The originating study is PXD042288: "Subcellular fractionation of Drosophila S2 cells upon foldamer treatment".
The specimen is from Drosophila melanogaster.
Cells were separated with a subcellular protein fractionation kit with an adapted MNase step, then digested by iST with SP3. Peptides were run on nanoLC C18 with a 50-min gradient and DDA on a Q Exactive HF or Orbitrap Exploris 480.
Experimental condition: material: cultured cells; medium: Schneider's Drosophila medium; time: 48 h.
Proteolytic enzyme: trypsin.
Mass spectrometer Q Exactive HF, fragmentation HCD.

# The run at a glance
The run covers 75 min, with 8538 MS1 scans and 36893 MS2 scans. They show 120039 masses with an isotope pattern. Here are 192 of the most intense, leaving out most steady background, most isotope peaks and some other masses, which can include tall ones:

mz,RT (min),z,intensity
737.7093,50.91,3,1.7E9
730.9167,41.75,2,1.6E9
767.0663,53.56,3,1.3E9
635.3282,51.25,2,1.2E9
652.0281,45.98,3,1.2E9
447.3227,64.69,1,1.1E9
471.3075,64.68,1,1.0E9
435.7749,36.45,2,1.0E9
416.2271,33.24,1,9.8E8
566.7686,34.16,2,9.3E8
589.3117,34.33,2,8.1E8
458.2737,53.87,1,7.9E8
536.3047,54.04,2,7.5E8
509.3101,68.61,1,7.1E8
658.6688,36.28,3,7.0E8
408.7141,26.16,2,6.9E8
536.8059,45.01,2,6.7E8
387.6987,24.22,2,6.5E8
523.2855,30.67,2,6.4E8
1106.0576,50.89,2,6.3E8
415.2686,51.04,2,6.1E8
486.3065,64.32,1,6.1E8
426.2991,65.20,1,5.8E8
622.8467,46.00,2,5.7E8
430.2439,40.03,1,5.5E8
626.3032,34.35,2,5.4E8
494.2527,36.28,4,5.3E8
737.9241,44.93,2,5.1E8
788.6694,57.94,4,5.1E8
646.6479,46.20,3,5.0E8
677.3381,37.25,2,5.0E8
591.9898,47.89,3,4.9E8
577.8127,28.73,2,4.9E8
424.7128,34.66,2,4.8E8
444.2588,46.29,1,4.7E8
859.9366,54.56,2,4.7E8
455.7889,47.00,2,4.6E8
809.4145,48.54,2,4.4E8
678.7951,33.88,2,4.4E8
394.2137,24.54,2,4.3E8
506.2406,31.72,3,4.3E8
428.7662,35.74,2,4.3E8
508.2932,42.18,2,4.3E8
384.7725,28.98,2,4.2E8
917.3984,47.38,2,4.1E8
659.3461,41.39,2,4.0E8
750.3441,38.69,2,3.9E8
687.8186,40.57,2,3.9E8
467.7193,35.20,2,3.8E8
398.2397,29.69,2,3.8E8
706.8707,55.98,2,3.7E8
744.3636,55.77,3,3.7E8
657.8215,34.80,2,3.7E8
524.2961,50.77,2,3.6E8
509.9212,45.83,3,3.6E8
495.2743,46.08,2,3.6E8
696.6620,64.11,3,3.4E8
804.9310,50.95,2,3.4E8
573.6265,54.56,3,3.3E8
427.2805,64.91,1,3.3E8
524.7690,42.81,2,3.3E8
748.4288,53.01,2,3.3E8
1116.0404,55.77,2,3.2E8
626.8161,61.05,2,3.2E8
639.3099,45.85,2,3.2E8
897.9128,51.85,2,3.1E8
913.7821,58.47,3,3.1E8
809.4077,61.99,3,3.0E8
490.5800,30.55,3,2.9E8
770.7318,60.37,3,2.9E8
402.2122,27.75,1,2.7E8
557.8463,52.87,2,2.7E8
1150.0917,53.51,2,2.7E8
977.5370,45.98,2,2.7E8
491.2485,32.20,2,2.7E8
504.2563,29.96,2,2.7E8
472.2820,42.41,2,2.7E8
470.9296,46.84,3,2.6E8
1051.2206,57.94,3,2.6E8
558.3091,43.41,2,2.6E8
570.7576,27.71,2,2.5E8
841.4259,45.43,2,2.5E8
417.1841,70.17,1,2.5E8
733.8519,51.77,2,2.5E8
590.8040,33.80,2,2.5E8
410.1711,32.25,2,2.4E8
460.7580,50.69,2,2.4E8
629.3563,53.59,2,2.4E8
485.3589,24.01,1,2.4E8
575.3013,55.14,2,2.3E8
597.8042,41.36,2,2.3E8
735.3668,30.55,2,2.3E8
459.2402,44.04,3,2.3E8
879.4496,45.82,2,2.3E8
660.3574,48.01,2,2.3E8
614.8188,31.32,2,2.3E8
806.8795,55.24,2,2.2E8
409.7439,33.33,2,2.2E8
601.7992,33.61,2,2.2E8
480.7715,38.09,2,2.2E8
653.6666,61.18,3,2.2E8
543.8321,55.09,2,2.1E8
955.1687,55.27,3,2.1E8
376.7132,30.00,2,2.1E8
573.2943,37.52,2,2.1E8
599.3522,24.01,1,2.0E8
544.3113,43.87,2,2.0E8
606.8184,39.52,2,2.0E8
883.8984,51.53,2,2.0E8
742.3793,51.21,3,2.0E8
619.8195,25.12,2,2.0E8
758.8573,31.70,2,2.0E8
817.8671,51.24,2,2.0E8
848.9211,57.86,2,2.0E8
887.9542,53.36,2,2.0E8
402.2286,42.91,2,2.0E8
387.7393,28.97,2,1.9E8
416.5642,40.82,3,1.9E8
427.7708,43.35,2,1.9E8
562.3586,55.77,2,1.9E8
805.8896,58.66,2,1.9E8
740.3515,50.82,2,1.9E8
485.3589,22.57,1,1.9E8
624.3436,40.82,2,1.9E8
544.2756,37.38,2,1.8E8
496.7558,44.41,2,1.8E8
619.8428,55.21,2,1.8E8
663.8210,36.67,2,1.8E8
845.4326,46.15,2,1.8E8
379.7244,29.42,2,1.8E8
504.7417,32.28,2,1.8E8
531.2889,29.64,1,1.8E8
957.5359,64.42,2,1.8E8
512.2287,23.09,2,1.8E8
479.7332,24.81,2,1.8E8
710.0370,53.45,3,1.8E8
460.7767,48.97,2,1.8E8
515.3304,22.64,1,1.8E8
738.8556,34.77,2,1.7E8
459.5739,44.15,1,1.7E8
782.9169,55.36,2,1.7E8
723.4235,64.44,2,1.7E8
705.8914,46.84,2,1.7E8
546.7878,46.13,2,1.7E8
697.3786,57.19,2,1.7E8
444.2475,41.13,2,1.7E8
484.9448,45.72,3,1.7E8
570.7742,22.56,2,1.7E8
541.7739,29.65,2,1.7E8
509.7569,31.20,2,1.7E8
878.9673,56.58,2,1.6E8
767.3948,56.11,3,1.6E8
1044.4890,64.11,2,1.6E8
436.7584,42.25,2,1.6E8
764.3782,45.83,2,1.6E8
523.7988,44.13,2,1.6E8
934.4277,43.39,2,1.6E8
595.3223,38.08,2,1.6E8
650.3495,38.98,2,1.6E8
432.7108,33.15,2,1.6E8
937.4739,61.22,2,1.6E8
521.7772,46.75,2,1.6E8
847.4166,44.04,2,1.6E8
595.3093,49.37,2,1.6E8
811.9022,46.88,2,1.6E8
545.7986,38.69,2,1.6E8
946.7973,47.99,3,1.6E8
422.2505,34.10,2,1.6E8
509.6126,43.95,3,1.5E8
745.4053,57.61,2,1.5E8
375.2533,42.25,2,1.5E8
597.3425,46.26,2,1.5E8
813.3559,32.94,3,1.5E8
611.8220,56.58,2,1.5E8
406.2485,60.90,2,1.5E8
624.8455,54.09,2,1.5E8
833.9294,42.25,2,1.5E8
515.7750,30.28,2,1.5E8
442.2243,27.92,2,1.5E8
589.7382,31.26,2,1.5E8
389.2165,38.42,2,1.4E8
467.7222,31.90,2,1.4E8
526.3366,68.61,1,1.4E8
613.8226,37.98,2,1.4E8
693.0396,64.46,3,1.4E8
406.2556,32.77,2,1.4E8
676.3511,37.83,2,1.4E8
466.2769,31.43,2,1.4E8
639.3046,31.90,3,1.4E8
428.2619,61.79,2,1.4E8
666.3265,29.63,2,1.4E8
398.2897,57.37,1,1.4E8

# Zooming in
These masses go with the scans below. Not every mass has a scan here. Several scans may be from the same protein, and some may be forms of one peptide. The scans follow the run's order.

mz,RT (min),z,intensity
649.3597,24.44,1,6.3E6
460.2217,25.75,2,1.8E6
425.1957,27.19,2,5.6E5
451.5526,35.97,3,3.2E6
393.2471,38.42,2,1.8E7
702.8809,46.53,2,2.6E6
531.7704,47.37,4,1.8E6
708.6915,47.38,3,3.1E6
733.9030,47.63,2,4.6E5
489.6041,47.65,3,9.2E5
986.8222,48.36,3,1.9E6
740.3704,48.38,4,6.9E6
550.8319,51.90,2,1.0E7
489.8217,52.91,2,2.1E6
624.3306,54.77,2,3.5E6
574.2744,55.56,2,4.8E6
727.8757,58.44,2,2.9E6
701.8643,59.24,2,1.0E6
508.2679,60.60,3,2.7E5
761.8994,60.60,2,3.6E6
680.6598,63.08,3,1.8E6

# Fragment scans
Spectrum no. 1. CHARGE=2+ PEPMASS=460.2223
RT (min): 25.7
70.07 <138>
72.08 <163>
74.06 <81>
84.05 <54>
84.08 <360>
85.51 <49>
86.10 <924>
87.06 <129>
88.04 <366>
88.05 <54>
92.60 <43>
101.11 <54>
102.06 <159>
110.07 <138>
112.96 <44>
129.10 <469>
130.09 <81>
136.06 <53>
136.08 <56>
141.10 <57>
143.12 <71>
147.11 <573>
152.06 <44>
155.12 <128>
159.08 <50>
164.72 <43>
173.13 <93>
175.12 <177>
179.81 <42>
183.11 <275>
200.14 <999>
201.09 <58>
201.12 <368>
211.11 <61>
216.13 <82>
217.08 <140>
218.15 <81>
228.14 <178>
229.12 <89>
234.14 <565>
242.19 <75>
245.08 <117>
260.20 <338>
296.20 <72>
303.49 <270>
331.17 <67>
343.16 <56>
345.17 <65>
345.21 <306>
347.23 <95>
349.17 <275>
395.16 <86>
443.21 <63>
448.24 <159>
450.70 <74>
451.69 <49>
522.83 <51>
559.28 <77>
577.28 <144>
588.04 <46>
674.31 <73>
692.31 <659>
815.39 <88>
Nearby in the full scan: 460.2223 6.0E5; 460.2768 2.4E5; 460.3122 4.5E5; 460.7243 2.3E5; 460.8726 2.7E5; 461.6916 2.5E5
Fragment ions: 72.08 is imm V; 84.05 is imm E-H2O; 84.08 is imm K-NH3; 86.10 is imm L/I; 87.06 is a1; 88.04 is imm D; 101.11 is imm K; 102.06 is imm E; 129.10 is y1-H2O; 130.09 is y1-NH3; 147.11 is y1; 200.14 is a2; 201.12 is internal LD-CO; 211.11 is b2-NH3; 216.13 is y2-H2O; 228.14 is b2; 229.12 is internal LD; 234.14 is y2; 245.08 is internal DE; 331.17 is y3-H2O; 343.16 is b3; 349.17 is y3; 448.24 is y4; 559.28 is y5-H2O; 577.28 is y5; 674.31 is y6-H2O; 692.31 is y6
Best match: NLDEVDSK
Confidence: near certain, 99%
Protein: Leucine carboxyl methyltransferase 1 (BG:DS09217.4, M9NF32)

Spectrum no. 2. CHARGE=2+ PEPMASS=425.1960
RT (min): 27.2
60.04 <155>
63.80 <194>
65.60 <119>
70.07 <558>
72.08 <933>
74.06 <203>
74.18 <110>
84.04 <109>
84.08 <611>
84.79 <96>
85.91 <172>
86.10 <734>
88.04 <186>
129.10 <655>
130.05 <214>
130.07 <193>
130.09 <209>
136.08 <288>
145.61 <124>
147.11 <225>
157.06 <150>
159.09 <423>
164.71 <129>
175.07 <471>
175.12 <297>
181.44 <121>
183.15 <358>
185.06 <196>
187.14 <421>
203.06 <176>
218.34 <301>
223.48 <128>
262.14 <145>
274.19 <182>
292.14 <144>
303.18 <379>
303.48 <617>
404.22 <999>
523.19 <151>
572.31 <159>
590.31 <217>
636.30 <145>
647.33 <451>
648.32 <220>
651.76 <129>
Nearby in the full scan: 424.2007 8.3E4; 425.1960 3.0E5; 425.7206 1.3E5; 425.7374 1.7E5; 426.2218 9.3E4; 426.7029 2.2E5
Fragment ions: 60.04 is imm S; 74.06 is imm T; 88.04 is a1; 159.09 is imm W; 175.07 is a2; 175.12 is y1; 185.06 is b2-H2O; 203.06 is b2; 303.18 is y3; 404.22 is y4; 590.31 is y5; 647.33 is y6
Best match: DSGWTGAR
Confidence: near certain, 99%
Protein: Leucine carboxyl methyltransferase 1 (BG:DS09217.4, M9NF32)

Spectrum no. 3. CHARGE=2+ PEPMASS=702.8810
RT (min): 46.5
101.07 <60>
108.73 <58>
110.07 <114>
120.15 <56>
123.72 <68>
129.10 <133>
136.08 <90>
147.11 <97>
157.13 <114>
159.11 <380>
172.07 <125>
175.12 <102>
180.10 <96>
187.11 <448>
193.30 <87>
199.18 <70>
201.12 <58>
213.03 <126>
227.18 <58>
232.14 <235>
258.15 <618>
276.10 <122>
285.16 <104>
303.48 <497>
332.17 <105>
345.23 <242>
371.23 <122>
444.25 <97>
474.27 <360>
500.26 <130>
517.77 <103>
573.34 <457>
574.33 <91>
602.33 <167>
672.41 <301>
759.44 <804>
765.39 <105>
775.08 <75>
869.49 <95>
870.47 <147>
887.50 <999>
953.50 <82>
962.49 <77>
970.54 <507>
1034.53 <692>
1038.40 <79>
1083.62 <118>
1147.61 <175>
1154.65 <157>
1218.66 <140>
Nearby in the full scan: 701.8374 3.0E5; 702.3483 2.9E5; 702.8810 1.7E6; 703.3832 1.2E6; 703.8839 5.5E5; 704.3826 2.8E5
Fragment ions: 101.07 is imm Q; 159.11 is a2; 175.12 is y1; 187.11 is b2; 232.14 is y2; 258.15 is b3; 276.10 is internal M(+15.99)Q; 332.17 is internal ALM(+15.99); 345.23 is y3; 371.23 is b4; 444.25 is y8++; 474.27 is y4; 500.26 is b5-H2O; 517.77 is y9++; 573.34 is y5; 672.41 is y6; 759.44 is y7; 869.49 is y8-H2O; 870.47 is y8-NH3; 887.50 is y8; 970.54 is y9-CH4SO; 1034.53 is y9; 1083.62 is y10-CH4SO; 1147.61 is y10; 1154.65 is y11-CH4SO; 1218.66 is y11
Best match: SVALM(+15.99)QSVVELGR
Confidence: near certain, 99%
Protein: Isoleucine--tRNA ligase, cytoplasmic (IleRS, Q8MSW0)

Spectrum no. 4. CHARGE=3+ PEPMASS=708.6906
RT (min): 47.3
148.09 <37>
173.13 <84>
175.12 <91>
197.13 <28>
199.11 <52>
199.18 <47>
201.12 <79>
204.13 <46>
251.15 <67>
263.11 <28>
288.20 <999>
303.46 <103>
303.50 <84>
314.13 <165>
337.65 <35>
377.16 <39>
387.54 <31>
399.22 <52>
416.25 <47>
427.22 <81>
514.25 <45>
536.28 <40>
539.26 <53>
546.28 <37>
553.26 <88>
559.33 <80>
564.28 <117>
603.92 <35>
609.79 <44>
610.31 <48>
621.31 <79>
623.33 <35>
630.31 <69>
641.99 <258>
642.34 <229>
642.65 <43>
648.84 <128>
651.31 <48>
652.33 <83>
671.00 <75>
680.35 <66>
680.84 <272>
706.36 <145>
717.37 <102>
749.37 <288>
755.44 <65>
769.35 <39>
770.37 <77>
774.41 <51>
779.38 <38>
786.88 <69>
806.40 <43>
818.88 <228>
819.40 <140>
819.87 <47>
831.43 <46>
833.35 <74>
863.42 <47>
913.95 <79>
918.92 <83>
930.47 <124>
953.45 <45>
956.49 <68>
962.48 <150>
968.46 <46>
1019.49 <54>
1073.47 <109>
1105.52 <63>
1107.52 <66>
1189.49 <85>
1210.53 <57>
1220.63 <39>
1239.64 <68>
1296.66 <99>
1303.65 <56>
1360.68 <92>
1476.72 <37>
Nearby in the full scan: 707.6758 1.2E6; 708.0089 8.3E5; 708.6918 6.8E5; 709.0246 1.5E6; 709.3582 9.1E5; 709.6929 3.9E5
Fragment ions: 173.13 is a2; 175.12 is y1; 199.11 is internal PT; 201.12 is b2; 251.15 is internal LH; 288.20 is y2; 314.13 is internal PTD; 399.22 is b4; 427.22 is internal PTDL; 514.25 is b5; 559.33 is y5; 564.28 is internal PTDLH; 641.99 is y17+++; 648.84 is y12-CH4SO++; 652.33 is y11++; 671.00 is y18+++; 680.84 is y12++; 706.36 is y6; 717.37 is y13-CH4SO++; 749.37 is y13++; 755.44 is y7-CH4SO; 831.43 is y15-CH4SO++; 863.42 is y15++; 913.95 is y16++; 918.92 is b17++; 930.47 is y17-CH4SO++; 953.45 is y17-H2O++; 956.49 is y8; 962.48 is y17++; 1303.65 is y11; 1360.68 is y12
Best match: LSPTDLHGPSYHLM(+15.99)GVDLR
Confidence: near certain, 99%
Protein: Leucine carboxyl methyltransferase 1 (BG:DS09217.4, M9NF32)

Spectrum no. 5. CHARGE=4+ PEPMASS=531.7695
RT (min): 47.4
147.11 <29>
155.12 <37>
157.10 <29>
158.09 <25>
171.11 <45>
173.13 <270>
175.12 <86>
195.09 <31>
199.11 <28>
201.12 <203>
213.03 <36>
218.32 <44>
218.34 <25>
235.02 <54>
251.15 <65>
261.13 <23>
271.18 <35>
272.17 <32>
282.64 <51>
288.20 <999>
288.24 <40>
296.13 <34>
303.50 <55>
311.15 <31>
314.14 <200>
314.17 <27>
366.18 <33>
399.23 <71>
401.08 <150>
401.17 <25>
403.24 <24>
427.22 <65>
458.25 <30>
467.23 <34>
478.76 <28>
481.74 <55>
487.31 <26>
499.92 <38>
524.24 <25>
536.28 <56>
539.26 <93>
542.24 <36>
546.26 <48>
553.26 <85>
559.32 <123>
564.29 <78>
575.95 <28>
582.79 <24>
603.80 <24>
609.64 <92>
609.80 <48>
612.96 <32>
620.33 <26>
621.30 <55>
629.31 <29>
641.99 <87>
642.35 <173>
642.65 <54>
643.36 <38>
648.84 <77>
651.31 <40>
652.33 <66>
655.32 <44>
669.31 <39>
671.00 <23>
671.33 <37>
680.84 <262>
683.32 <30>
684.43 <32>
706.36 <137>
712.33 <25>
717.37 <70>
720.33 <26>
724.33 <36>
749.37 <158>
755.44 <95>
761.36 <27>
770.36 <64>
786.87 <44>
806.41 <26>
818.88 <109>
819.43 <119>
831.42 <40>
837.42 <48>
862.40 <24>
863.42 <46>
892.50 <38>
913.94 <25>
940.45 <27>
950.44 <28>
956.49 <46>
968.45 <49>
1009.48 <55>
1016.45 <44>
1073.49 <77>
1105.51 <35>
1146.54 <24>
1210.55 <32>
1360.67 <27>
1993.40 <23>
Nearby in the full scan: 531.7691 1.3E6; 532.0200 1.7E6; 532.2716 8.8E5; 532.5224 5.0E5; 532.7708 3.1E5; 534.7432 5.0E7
Same neutral mass as scan 4, in a different charge state and at about the same time. Shared peaks include scan 4's y11++, y12, y12++, y13++, y15++, y16++, y17+++ and y18+++.
Fragment ions: 157.10 is internal GV; 158.09 is y1-NH3; 171.11 is internal PT-CO; 173.13 is a2; 175.12 is y1; 195.09 is internal HG; 199.11 is internal PT; 201.12 is b2; 251.15 is internal LH; 261.13 is internal LM(+15.99); 271.18 is y2-NH3; 288.20 is y2; 296.13 is internal PTD-H2O; 314.14 is internal PTD; 366.18 is internal DLH; 399.23 is b4; 401.17 is internal SPTD; 403.24 is y3; 427.22 is internal PTDL; 467.23 is internal TDLH; 478.76 is y8++; 481.74 is y17++++; 499.92 is y13+++; 559.32 is y5; 575.95 is y15+++; 603.80 is y10++; 609.64 is y16+++; 612.96 is b17+++; 620.33 is y11-CH4SO++; 621.30 is internal PTDLHG; 641.99 is y17+++; 648.84 is y12-CH4SO++; 652.33 is y11++; 671.00 is y18+++; 671.33 is y18+++ isotope; 680.84 is y12++; 706.36 is y6; 717.37 is y13-CH4SO++; 749.37 is y13++; 755.44 is y7-CH4SO; 819.43 is y7; 831.42 is y15-CH4SO++; 863.42 is y15++; 892.50 is y8-CH4SO; 913.94 is y16++; 956.49 is y8; 1360.67 is y12
Best match: LSPTDLHGPSYHLM(+15.99)GVDLR
Confidence: near certain, 99%
Protein: Leucine carboxyl methyltransferase 1 (BG:DS09217.4, M9NF32)

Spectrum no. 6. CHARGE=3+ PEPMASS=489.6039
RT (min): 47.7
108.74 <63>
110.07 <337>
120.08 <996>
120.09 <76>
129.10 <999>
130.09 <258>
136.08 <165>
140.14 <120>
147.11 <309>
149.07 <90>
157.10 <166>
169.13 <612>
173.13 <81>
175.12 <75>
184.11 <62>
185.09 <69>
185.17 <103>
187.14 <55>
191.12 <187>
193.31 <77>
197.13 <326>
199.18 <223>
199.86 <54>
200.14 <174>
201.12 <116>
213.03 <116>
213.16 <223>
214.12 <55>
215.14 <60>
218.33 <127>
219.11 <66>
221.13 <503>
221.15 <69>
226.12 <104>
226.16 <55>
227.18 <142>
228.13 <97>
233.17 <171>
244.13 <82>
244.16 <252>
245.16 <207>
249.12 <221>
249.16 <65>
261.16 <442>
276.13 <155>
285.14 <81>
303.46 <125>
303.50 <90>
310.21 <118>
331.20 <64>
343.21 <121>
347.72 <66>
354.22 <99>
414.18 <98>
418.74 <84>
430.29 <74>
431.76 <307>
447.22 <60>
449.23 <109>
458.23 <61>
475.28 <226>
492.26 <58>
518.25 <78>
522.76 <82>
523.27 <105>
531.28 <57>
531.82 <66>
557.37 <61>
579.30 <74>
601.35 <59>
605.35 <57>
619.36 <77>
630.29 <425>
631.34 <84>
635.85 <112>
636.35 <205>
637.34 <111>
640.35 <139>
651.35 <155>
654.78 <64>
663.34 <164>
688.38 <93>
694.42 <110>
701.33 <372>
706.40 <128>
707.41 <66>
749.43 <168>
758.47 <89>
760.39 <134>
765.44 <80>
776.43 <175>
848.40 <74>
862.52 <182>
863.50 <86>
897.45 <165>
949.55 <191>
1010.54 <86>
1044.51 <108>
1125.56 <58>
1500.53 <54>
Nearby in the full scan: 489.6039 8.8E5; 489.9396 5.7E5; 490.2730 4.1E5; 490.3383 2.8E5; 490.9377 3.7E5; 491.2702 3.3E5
Fragment ions: 110.07 is imm H; 120.08 is imm F; 129.10 is y1-H2O; 130.09 is y1-NH3; 147.11 is y1; 169.13 is a2; 197.13 is b2; 244.13 is y2-NH3; 261.16 is y2; 310.21 is b3; 354.22 is b6++; 418.74 is b7++; 447.22 is y4; 449.23 is y8++; 475.28 is b8++; 518.25 is y5; 522.76 is y9++; 579.30 is y10++; 631.34 is y6; 635.85 is y11++; 760.39 is y7; 897.45 is y8; 949.55 is b8; 1044.51 is y9
Best match: PVLIFHELAADNK
Confidence: near certain, 99%
Protein: Isoleucine--tRNA ligase, cytoplasmic (IleRS, Q8MSW0)

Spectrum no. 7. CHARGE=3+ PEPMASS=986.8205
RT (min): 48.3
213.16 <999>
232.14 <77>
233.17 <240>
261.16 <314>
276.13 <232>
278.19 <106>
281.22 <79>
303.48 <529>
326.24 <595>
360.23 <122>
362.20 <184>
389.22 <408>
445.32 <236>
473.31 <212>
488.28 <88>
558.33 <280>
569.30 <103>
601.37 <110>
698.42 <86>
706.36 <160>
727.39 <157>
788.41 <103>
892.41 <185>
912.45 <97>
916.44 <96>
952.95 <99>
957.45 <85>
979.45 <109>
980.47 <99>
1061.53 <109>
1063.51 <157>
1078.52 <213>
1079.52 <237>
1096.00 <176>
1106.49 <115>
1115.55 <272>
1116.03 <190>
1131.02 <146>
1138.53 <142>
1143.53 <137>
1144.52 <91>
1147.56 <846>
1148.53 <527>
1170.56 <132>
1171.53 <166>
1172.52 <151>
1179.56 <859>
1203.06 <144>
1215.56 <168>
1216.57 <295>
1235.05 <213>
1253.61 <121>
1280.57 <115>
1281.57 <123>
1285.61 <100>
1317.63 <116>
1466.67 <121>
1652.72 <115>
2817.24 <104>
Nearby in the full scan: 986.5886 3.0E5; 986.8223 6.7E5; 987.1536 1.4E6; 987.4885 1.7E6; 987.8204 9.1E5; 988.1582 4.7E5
Fragment ions: 213.16 is b2; 326.24 is b3; 360.23 is internal VLF; 362.20 is y3; 389.22 is internal LFQ; 445.32 is a4; 473.31 is b4; 558.33 is y5; 601.37 is b5; 698.42 is b6; 980.47 is y8; 1079.52 is y9-CH4SO; 1131.02 is y20++; 1143.53 is y9; 1170.56 is y21-H2O++; 1179.56 is y21++; 1216.57 is y10-CH4SO; 1235.05 is y22-NH3++; 1280.57 is y10; 1281.57 is y10 isotope; 1466.67 is y12; 1652.72 is y14
Best match: LVLFQPAGTLEHADSVHYQM(+15.99)M(+15.99)PVSQK
Confidence: very likely, 90%
Protein: Isoleucine--tRNA ligase, cytoplasmic (IleRS, Q8MSW0)

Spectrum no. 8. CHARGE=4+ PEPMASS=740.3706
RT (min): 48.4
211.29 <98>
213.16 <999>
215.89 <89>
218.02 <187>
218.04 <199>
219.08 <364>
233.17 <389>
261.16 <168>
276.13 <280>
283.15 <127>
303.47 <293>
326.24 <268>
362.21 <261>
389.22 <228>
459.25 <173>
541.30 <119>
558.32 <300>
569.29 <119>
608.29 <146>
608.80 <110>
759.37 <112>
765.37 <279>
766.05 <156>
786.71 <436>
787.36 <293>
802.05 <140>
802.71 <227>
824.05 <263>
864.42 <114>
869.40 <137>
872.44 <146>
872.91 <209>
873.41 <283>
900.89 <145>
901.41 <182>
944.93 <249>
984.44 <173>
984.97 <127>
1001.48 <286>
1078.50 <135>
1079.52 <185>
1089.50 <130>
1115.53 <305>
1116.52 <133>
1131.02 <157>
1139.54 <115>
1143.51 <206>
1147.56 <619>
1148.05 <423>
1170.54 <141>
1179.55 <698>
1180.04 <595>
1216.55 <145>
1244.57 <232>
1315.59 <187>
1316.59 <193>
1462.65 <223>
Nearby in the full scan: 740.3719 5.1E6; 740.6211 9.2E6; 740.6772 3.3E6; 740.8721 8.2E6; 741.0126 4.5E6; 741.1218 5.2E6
The same neutral mass as scan 7, at another charge and at about the same time. Shared peaks include scan 7's b2, b3, y3, y5, y9, y20++ and y21++.
Fragment ions: 213.16 is b2; 326.24 is b3; 362.21 is y3; 389.22 is internal LFQ; 541.30 is y5-NH3; 558.32 is y5; 569.29 is internal PAGTLE; 786.71 is y21+++; 1079.52 is y9-CH4SO; 1131.02 is y20++; 1143.51 is y9; 1170.54 is y21-H2O++; 1179.55 is y21++
Best match: LVLFQPAGTLEHADSVHYQM(+15.99)M(+15.99)PVSQK
Confidence: very likely, 90%
Protein: Isoleucine--tRNA ligase, cytoplasmic (IleRS, Q8MSW0)

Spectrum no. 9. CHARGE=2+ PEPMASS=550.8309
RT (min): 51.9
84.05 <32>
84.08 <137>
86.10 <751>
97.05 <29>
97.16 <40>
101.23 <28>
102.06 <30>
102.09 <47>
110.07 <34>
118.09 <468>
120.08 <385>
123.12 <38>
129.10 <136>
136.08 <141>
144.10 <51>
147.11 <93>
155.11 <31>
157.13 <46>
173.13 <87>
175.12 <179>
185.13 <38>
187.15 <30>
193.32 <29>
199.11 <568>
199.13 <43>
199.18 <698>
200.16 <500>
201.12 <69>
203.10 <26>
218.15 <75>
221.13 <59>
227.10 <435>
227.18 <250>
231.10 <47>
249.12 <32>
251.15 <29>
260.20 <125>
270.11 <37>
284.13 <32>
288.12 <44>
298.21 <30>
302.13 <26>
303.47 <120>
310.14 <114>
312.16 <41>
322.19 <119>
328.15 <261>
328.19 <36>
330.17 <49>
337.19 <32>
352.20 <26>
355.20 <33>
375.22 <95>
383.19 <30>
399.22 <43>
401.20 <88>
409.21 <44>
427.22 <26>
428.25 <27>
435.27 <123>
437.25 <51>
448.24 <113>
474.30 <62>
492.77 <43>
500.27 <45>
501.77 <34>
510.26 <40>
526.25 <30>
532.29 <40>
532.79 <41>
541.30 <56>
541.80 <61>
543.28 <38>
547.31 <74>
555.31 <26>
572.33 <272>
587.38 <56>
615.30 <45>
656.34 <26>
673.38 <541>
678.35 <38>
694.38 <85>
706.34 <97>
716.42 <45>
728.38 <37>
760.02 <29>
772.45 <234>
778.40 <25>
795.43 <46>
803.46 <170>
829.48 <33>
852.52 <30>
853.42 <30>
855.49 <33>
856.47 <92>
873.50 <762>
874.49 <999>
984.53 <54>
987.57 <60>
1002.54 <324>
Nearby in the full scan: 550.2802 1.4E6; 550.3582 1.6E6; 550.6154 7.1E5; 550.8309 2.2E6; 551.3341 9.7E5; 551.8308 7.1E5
Fragment ions: 84.05 is imm E-H2O; 84.08 is imm K-NH3; 86.10 is imm L/I; 102.06 is imm E; 129.10 is y1-H2O; 147.11 is y1; 199.18 is a2; 227.18 is b2; 260.20 is y2; 270.11 is internal ASE-H2O; 288.12 is internal ASE; 298.21 is b3; 312.16 is internal SEL-H2O; 328.19 is internal LVD; 330.17 is internal SEL; 375.22 is y3; 401.20 is internal IASE; 474.30 is y4; 587.38 is y5; 716.42 is y6; 803.46 is y7; 856.47 is y8-H2O; 874.49 is y8; 987.57 is y9
Best match: LIASELVDLK
Confidence: near certain, 99%
Protein: Isoleucine--tRNA ligase, cytoplasmic (IleRS, Q8MSW0)

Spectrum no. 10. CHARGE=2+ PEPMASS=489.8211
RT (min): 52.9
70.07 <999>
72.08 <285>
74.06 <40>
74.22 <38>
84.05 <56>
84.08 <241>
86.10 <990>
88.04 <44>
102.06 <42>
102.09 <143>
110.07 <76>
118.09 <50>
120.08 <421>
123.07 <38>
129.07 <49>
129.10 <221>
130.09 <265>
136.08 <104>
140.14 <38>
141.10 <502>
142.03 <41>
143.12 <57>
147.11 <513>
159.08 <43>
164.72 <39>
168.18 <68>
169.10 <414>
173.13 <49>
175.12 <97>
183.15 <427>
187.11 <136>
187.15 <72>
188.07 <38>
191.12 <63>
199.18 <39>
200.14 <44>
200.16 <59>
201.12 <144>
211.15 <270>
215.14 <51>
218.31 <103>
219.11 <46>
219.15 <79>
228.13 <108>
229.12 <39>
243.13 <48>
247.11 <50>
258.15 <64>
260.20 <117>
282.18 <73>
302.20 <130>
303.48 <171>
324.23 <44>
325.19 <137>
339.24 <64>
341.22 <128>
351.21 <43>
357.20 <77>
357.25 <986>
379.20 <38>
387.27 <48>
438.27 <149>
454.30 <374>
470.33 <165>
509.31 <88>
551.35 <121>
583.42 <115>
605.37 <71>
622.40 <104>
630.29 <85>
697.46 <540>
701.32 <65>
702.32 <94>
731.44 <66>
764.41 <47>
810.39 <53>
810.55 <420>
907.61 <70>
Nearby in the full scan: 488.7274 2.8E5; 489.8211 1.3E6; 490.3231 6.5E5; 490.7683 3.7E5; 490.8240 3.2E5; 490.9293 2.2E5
Fragment ions: 70.07 is imm P; 84.08 is imm K-NH3; 86.10 is imm L/I; 129.10 is y1-H2O; 130.09 is y1-NH3; 141.10 is a2; 147.11 is y1; 169.10 is b2; 183.15 is internal PL-CO; 200.14 is internal LN-CO; 211.15 is internal PL; 228.13 is internal LN; 260.20 is y2; 282.18 is b3; 324.23 is internal LLP; 325.19 is internal PLN; 339.24 is y3-H2O; 341.22 is internal LNL; 357.25 is y3; 379.20 is b4-NH3; 438.27 is internal PLNL; 454.30 is y8++; 470.33 is y4; 509.31 is b5; 551.35 is internal PLNLL; 583.42 is y5; 605.37 is b6-NH3; 622.40 is b6; 697.46 is y6; 810.55 is y7
Best match: APLNLLPIK
Confidence: near certain, 99%
Protein: Rabaptin-5-associated exchange factor for Rab5 (Rabex-5, Q9W0H9)

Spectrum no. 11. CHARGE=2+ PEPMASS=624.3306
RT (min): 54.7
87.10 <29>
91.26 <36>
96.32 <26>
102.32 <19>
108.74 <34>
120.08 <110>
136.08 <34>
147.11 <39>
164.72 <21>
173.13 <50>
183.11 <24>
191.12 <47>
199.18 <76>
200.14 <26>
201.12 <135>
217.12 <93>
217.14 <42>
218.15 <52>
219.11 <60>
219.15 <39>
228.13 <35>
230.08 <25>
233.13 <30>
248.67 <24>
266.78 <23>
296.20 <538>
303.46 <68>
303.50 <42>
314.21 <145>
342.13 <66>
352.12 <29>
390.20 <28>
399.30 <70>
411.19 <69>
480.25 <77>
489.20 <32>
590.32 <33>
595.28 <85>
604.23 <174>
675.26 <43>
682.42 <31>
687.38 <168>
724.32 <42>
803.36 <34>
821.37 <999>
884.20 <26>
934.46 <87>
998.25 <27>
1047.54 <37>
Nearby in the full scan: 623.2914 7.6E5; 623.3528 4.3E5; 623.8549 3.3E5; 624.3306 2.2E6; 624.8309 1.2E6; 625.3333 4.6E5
Fragment ions: 120.08 is imm F; 147.11 is y1; 173.13 is a2; 183.11 is b2-H2O; 200.14 is y2-H2O; 201.12 is b2; 218.15 is y2; 296.20 is b3-H2O; 314.21 is b3; 342.13 is internal PED; 411.19 is y7++; 480.25 is y4; 489.20 is internal PEDF; 595.28 is y5; 604.23 is internal PEDFD; 724.32 is y6; 803.36 is y7-H2O; 821.37 is y7; 934.46 is y8; 1047.54 is y9
Best match: LSLIPEDFDAK
Confidence: near certain, 99%
Protein: Vacuolar protein sorting-associated protein 28 homolog (Vps28, Q9V359)

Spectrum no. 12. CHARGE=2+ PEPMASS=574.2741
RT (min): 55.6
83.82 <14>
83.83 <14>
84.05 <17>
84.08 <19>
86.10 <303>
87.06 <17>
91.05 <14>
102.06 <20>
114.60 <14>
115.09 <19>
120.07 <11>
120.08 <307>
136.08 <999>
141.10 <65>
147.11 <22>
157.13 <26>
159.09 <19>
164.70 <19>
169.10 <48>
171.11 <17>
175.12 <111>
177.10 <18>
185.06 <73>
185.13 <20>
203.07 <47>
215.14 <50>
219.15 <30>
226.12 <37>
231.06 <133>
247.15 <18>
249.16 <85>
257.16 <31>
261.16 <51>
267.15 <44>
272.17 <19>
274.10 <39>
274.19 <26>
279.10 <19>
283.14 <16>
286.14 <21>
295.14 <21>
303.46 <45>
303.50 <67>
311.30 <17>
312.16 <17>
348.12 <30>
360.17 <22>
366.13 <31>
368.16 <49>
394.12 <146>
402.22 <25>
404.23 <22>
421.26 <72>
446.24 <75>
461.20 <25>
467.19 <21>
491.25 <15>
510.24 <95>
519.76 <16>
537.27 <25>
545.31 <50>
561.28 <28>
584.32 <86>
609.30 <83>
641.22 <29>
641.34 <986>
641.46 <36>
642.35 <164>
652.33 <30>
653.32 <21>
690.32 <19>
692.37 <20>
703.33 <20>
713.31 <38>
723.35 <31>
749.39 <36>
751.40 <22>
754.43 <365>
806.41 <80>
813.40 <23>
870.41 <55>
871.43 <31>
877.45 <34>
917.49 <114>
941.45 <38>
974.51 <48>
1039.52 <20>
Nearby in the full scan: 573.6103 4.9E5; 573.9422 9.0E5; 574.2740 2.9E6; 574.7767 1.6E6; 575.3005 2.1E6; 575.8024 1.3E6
Fragment ions: 86.10 is imm L/I; 120.08 is imm F; 136.08 is imm Y; 171.11 is internal IG; 175.12 is y1; 203.07 is a2; 219.15 is internal FV-CO; 231.06 is b2; 247.15 is internal FV; 257.16 is y2-NH3; 274.19 is y2; 279.10 is internal DY; 366.13 is a3; 368.16 is internal GYF; 394.12 is b3; 404.23 is y3-NH3; 421.26 is y3; 584.32 is y4; 641.34 is y5; 754.43 is y6; 917.49 is y7
Best match: DDYIGYFVR
Confidence: near certain, 99%
Protein: Leucine carboxyl methyltransferase 1 (BG:DS09217.4, M9NF32)

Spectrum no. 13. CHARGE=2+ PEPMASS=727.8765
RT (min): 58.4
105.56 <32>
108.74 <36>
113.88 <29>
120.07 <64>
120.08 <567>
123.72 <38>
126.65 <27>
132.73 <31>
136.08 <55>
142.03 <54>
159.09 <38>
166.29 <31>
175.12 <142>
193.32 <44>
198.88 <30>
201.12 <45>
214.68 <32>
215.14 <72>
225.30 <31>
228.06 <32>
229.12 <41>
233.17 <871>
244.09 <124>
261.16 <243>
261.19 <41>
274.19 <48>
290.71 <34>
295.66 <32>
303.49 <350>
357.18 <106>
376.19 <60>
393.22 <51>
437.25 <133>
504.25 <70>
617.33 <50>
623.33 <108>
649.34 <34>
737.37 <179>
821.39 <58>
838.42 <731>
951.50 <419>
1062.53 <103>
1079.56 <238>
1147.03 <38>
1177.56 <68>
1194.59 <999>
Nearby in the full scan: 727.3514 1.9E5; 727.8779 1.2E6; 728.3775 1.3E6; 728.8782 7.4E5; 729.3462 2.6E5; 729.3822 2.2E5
Fragment ions: 120.08 is imm F; 136.08 is imm Y; 159.09 is imm W; 175.12 is y1; 201.12 is internal ID-CO; 215.14 is internal LT; 229.12 is internal ID; 233.17 is a2; 244.09 is internal DQ; 261.16 is b2; 274.19 is y2; 357.18 is internal IDQ; 376.19 is b3; 437.25 is y3; 504.25 is b4; 617.33 is b5; 623.33 is y4; 737.37 is y5; 821.39 is y6-NH3; 838.42 is y6; 951.50 is y7; 1062.53 is y8-NH3; 1079.56 is y8; 1177.56 is y9-NH3; 1194.59 is y9
Best match: FIDQLTNWYVR
Confidence: near certain, 99%
Protein: Isoleucine--tRNA ligase, cytoplasmic (IleRS, Q8MSW0)

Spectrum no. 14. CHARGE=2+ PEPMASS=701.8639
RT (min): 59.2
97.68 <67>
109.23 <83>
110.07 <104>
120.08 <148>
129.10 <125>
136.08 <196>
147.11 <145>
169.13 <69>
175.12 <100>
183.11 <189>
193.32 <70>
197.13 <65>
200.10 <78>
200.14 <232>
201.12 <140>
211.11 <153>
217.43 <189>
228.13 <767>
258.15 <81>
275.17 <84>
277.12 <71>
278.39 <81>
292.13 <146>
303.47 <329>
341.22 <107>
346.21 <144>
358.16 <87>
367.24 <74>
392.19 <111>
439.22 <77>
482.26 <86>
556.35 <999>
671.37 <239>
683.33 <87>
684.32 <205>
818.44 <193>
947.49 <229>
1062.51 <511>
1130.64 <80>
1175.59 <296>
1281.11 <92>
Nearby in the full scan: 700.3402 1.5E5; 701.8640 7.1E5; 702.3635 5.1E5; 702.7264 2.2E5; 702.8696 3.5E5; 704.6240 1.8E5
Fragment ions: 120.08 is imm F; 129.10 is y1-H2O; 147.11 is y1; 200.10 is internal AQ; 200.14 is a2; 211.11 is b2-NH3; 228.13 is b2; 258.15 is y2-NH3; 275.17 is y2; 341.22 is b3; 346.21 is y3; 358.16 is internal LDE; 439.22 is b4-NH3; 556.35 is y5; 671.37 is y6; 818.44 is y7; 947.49 is y8; 1062.51 is y9; 1175.59 is y10
Best match: LNLDEFDPLAQK
Confidence: near certain, 99%
Protein: Rabaptin-5-associated exchange factor for Rab5 (Rabex-5, Q9W0H9)

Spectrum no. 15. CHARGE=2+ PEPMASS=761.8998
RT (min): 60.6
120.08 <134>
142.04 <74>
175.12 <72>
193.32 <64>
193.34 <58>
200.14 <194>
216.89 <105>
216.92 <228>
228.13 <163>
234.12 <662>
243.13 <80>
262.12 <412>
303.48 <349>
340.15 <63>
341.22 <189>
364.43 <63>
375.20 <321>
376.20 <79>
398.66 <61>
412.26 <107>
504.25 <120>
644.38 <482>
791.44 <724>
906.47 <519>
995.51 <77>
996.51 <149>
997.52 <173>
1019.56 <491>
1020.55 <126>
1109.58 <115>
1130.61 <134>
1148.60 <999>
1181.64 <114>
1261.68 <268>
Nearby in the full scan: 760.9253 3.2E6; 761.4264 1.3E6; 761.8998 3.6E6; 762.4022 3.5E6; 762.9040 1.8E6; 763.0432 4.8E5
Fragment ions: 120.08 is imm F; 175.12 is y1; 234.12 is a2; 243.13 is internal IE; 262.12 is b2; 375.20 is b3; 504.25 is b4; 644.38 is y6; 791.44 is y7; 906.47 is y8; 1019.56 is y9; 1148.60 is y10; 1261.68 is y11
Best match: NFIELDFPTVTAR
Confidence: near certain, 99%
Protein: Leucine carboxyl methyltransferase 1 (BG:DS09217.4, M9NF32)

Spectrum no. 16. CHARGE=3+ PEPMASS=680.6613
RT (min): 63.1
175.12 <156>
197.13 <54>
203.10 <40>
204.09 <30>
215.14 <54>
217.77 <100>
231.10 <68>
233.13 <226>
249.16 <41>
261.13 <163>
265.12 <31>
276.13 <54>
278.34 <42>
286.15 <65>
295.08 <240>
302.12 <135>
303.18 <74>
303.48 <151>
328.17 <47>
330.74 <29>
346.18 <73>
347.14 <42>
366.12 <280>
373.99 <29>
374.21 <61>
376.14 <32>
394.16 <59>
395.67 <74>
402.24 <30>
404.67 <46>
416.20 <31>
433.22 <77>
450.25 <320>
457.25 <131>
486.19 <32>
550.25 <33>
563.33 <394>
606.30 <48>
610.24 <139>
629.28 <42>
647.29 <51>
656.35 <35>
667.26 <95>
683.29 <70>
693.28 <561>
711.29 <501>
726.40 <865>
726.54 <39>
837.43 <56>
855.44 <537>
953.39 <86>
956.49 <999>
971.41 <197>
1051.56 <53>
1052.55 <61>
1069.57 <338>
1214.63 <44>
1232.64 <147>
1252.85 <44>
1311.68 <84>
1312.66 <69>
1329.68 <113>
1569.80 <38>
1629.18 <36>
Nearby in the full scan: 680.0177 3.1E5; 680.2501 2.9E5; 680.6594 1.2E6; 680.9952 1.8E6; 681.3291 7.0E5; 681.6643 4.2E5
Fragment ions: 175.12 is y1; 197.13 is internal LT-H2O; 203.10 is internal TE-CO; 215.14 is internal LT; 231.10 is internal TE; 233.13 is internal PY-CO; 261.13 is internal PY; 276.13 is internal FQ; 286.15 is y2-NH3; 295.08 is b2; 302.12 is b3-CH4SO; 303.18 is y2; 328.17 is internal PFT-H2O; 346.18 is internal PFT; 366.12 is b3; 374.21 is internal PYL; 394.16 is internal TEY; 433.22 is y3-NH3; 450.25 is y3; 563.33 is y4; 606.30 is internal PFTPY; 610.24 is b5; 647.29 is b6-CH4SO; 656.35 is y10-H2O++; 683.29 is a6; 693.28 is b6-H2O; 711.29 is b6; 726.40 is y5; 837.43 is y6-H2O; 855.44 is y6; 953.39 is b8-H2O; 956.49 is y7; 971.41 is b8; 1051.56 is y8-H2O; 1052.55 is y8-NH3; 1069.57 is y8; 1214.63 is y9-H2O; 1232.64 is y9; 1311.68 is y10-H2O; 1312.66 is y10-NH3; 1329.68 is y10
Best match: M(+15.99)M(+15.99)APFTPYLTEYIFQR
Confidence: near certain, 99%
Protein: Isoleucine--tRNA ligase, cytoplasmic (IleRS, Q8MSW0)

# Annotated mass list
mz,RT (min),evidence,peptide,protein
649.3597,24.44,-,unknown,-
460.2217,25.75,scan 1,NLDEVDSK,Leucine carboxyl methyltransferase 1 (M9NF32)
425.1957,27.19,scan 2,DSGWTGAR,Leucine carboxyl methyltransferase 1 (M9NF32)
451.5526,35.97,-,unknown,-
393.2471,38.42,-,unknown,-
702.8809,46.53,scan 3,SVALM(+15.99)QSVVELGR,IleRS
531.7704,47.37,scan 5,LSPTDLHGPSYHLM(+15.99)GVDLR,Leucine carboxyl methyltransferase 1 (M9NF32)
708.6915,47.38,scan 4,LSPTDLHGPSYHLM(+15.99)GVDLR,Leucine carboxyl methyltransferase 1 (M9NF32)
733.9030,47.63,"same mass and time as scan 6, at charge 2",PVLIFHELAADNK,IleRS
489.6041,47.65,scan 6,PVLIFHELAADNK,IleRS
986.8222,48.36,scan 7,LVLFQPAGTLEHADSVHYQM(+15.99)M(+15.99)PVSQK,IleRS
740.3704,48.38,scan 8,LVLFQPAGTLEHADSVHYQM(+15.99)M(+15.99)PVSQK,IleRS
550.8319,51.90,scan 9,LIASELVDLK,IleRS
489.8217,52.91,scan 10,APLNLLPIK,Rabex-5
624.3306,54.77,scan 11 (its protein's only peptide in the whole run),LSLIPEDFDAK,Vps28 (rests on one peptide)
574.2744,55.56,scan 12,DDYIGYFVR,Leucine carboxyl methyltransferase 1 (M9NF32)
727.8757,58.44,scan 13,FIDQLTNWYVR,IleRS
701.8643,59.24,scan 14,LNLDEFDPLAQK,Rabex-5
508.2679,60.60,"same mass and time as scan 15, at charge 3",NFIELDFPTVTAR,Leucine carboxyl methyltransferase 1 (M9NF32)
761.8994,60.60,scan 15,NFIELDFPTVTAR,Leucine carboxyl methyltransferase 1 (M9NF32)
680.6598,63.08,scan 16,M(+15.99)M(+15.99)APFTPYLTEYIFQR,IleRS

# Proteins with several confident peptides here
- Scans 1, 2, 4, 5, 12 and 15: 5 peptides of Leucine carboxyl methyltransferase 1 (BG:DS09217.4, M9NF32). These scans cover residues 45-53, 113-125, 149-175 and 264-271 of its 341 residues.
- Scans 3, 6, 7, 8, 9, 13 and 16: 6 peptides of Isoleucine--tRNA ligase, cytoplasmic (IleRS, Q8MSW0). These scans cover residues 742-752, 784-825, 835-847, 1020-1032 and 1076-1085 of its 1229 residues.
- Scans 10 and 14: 2 peptides of Rabaptin-5-associated exchange factor for Rab5 (Rabex-5, Q9W0H9). These scans cover residues 457-465 and 609-620 of its 696 residues.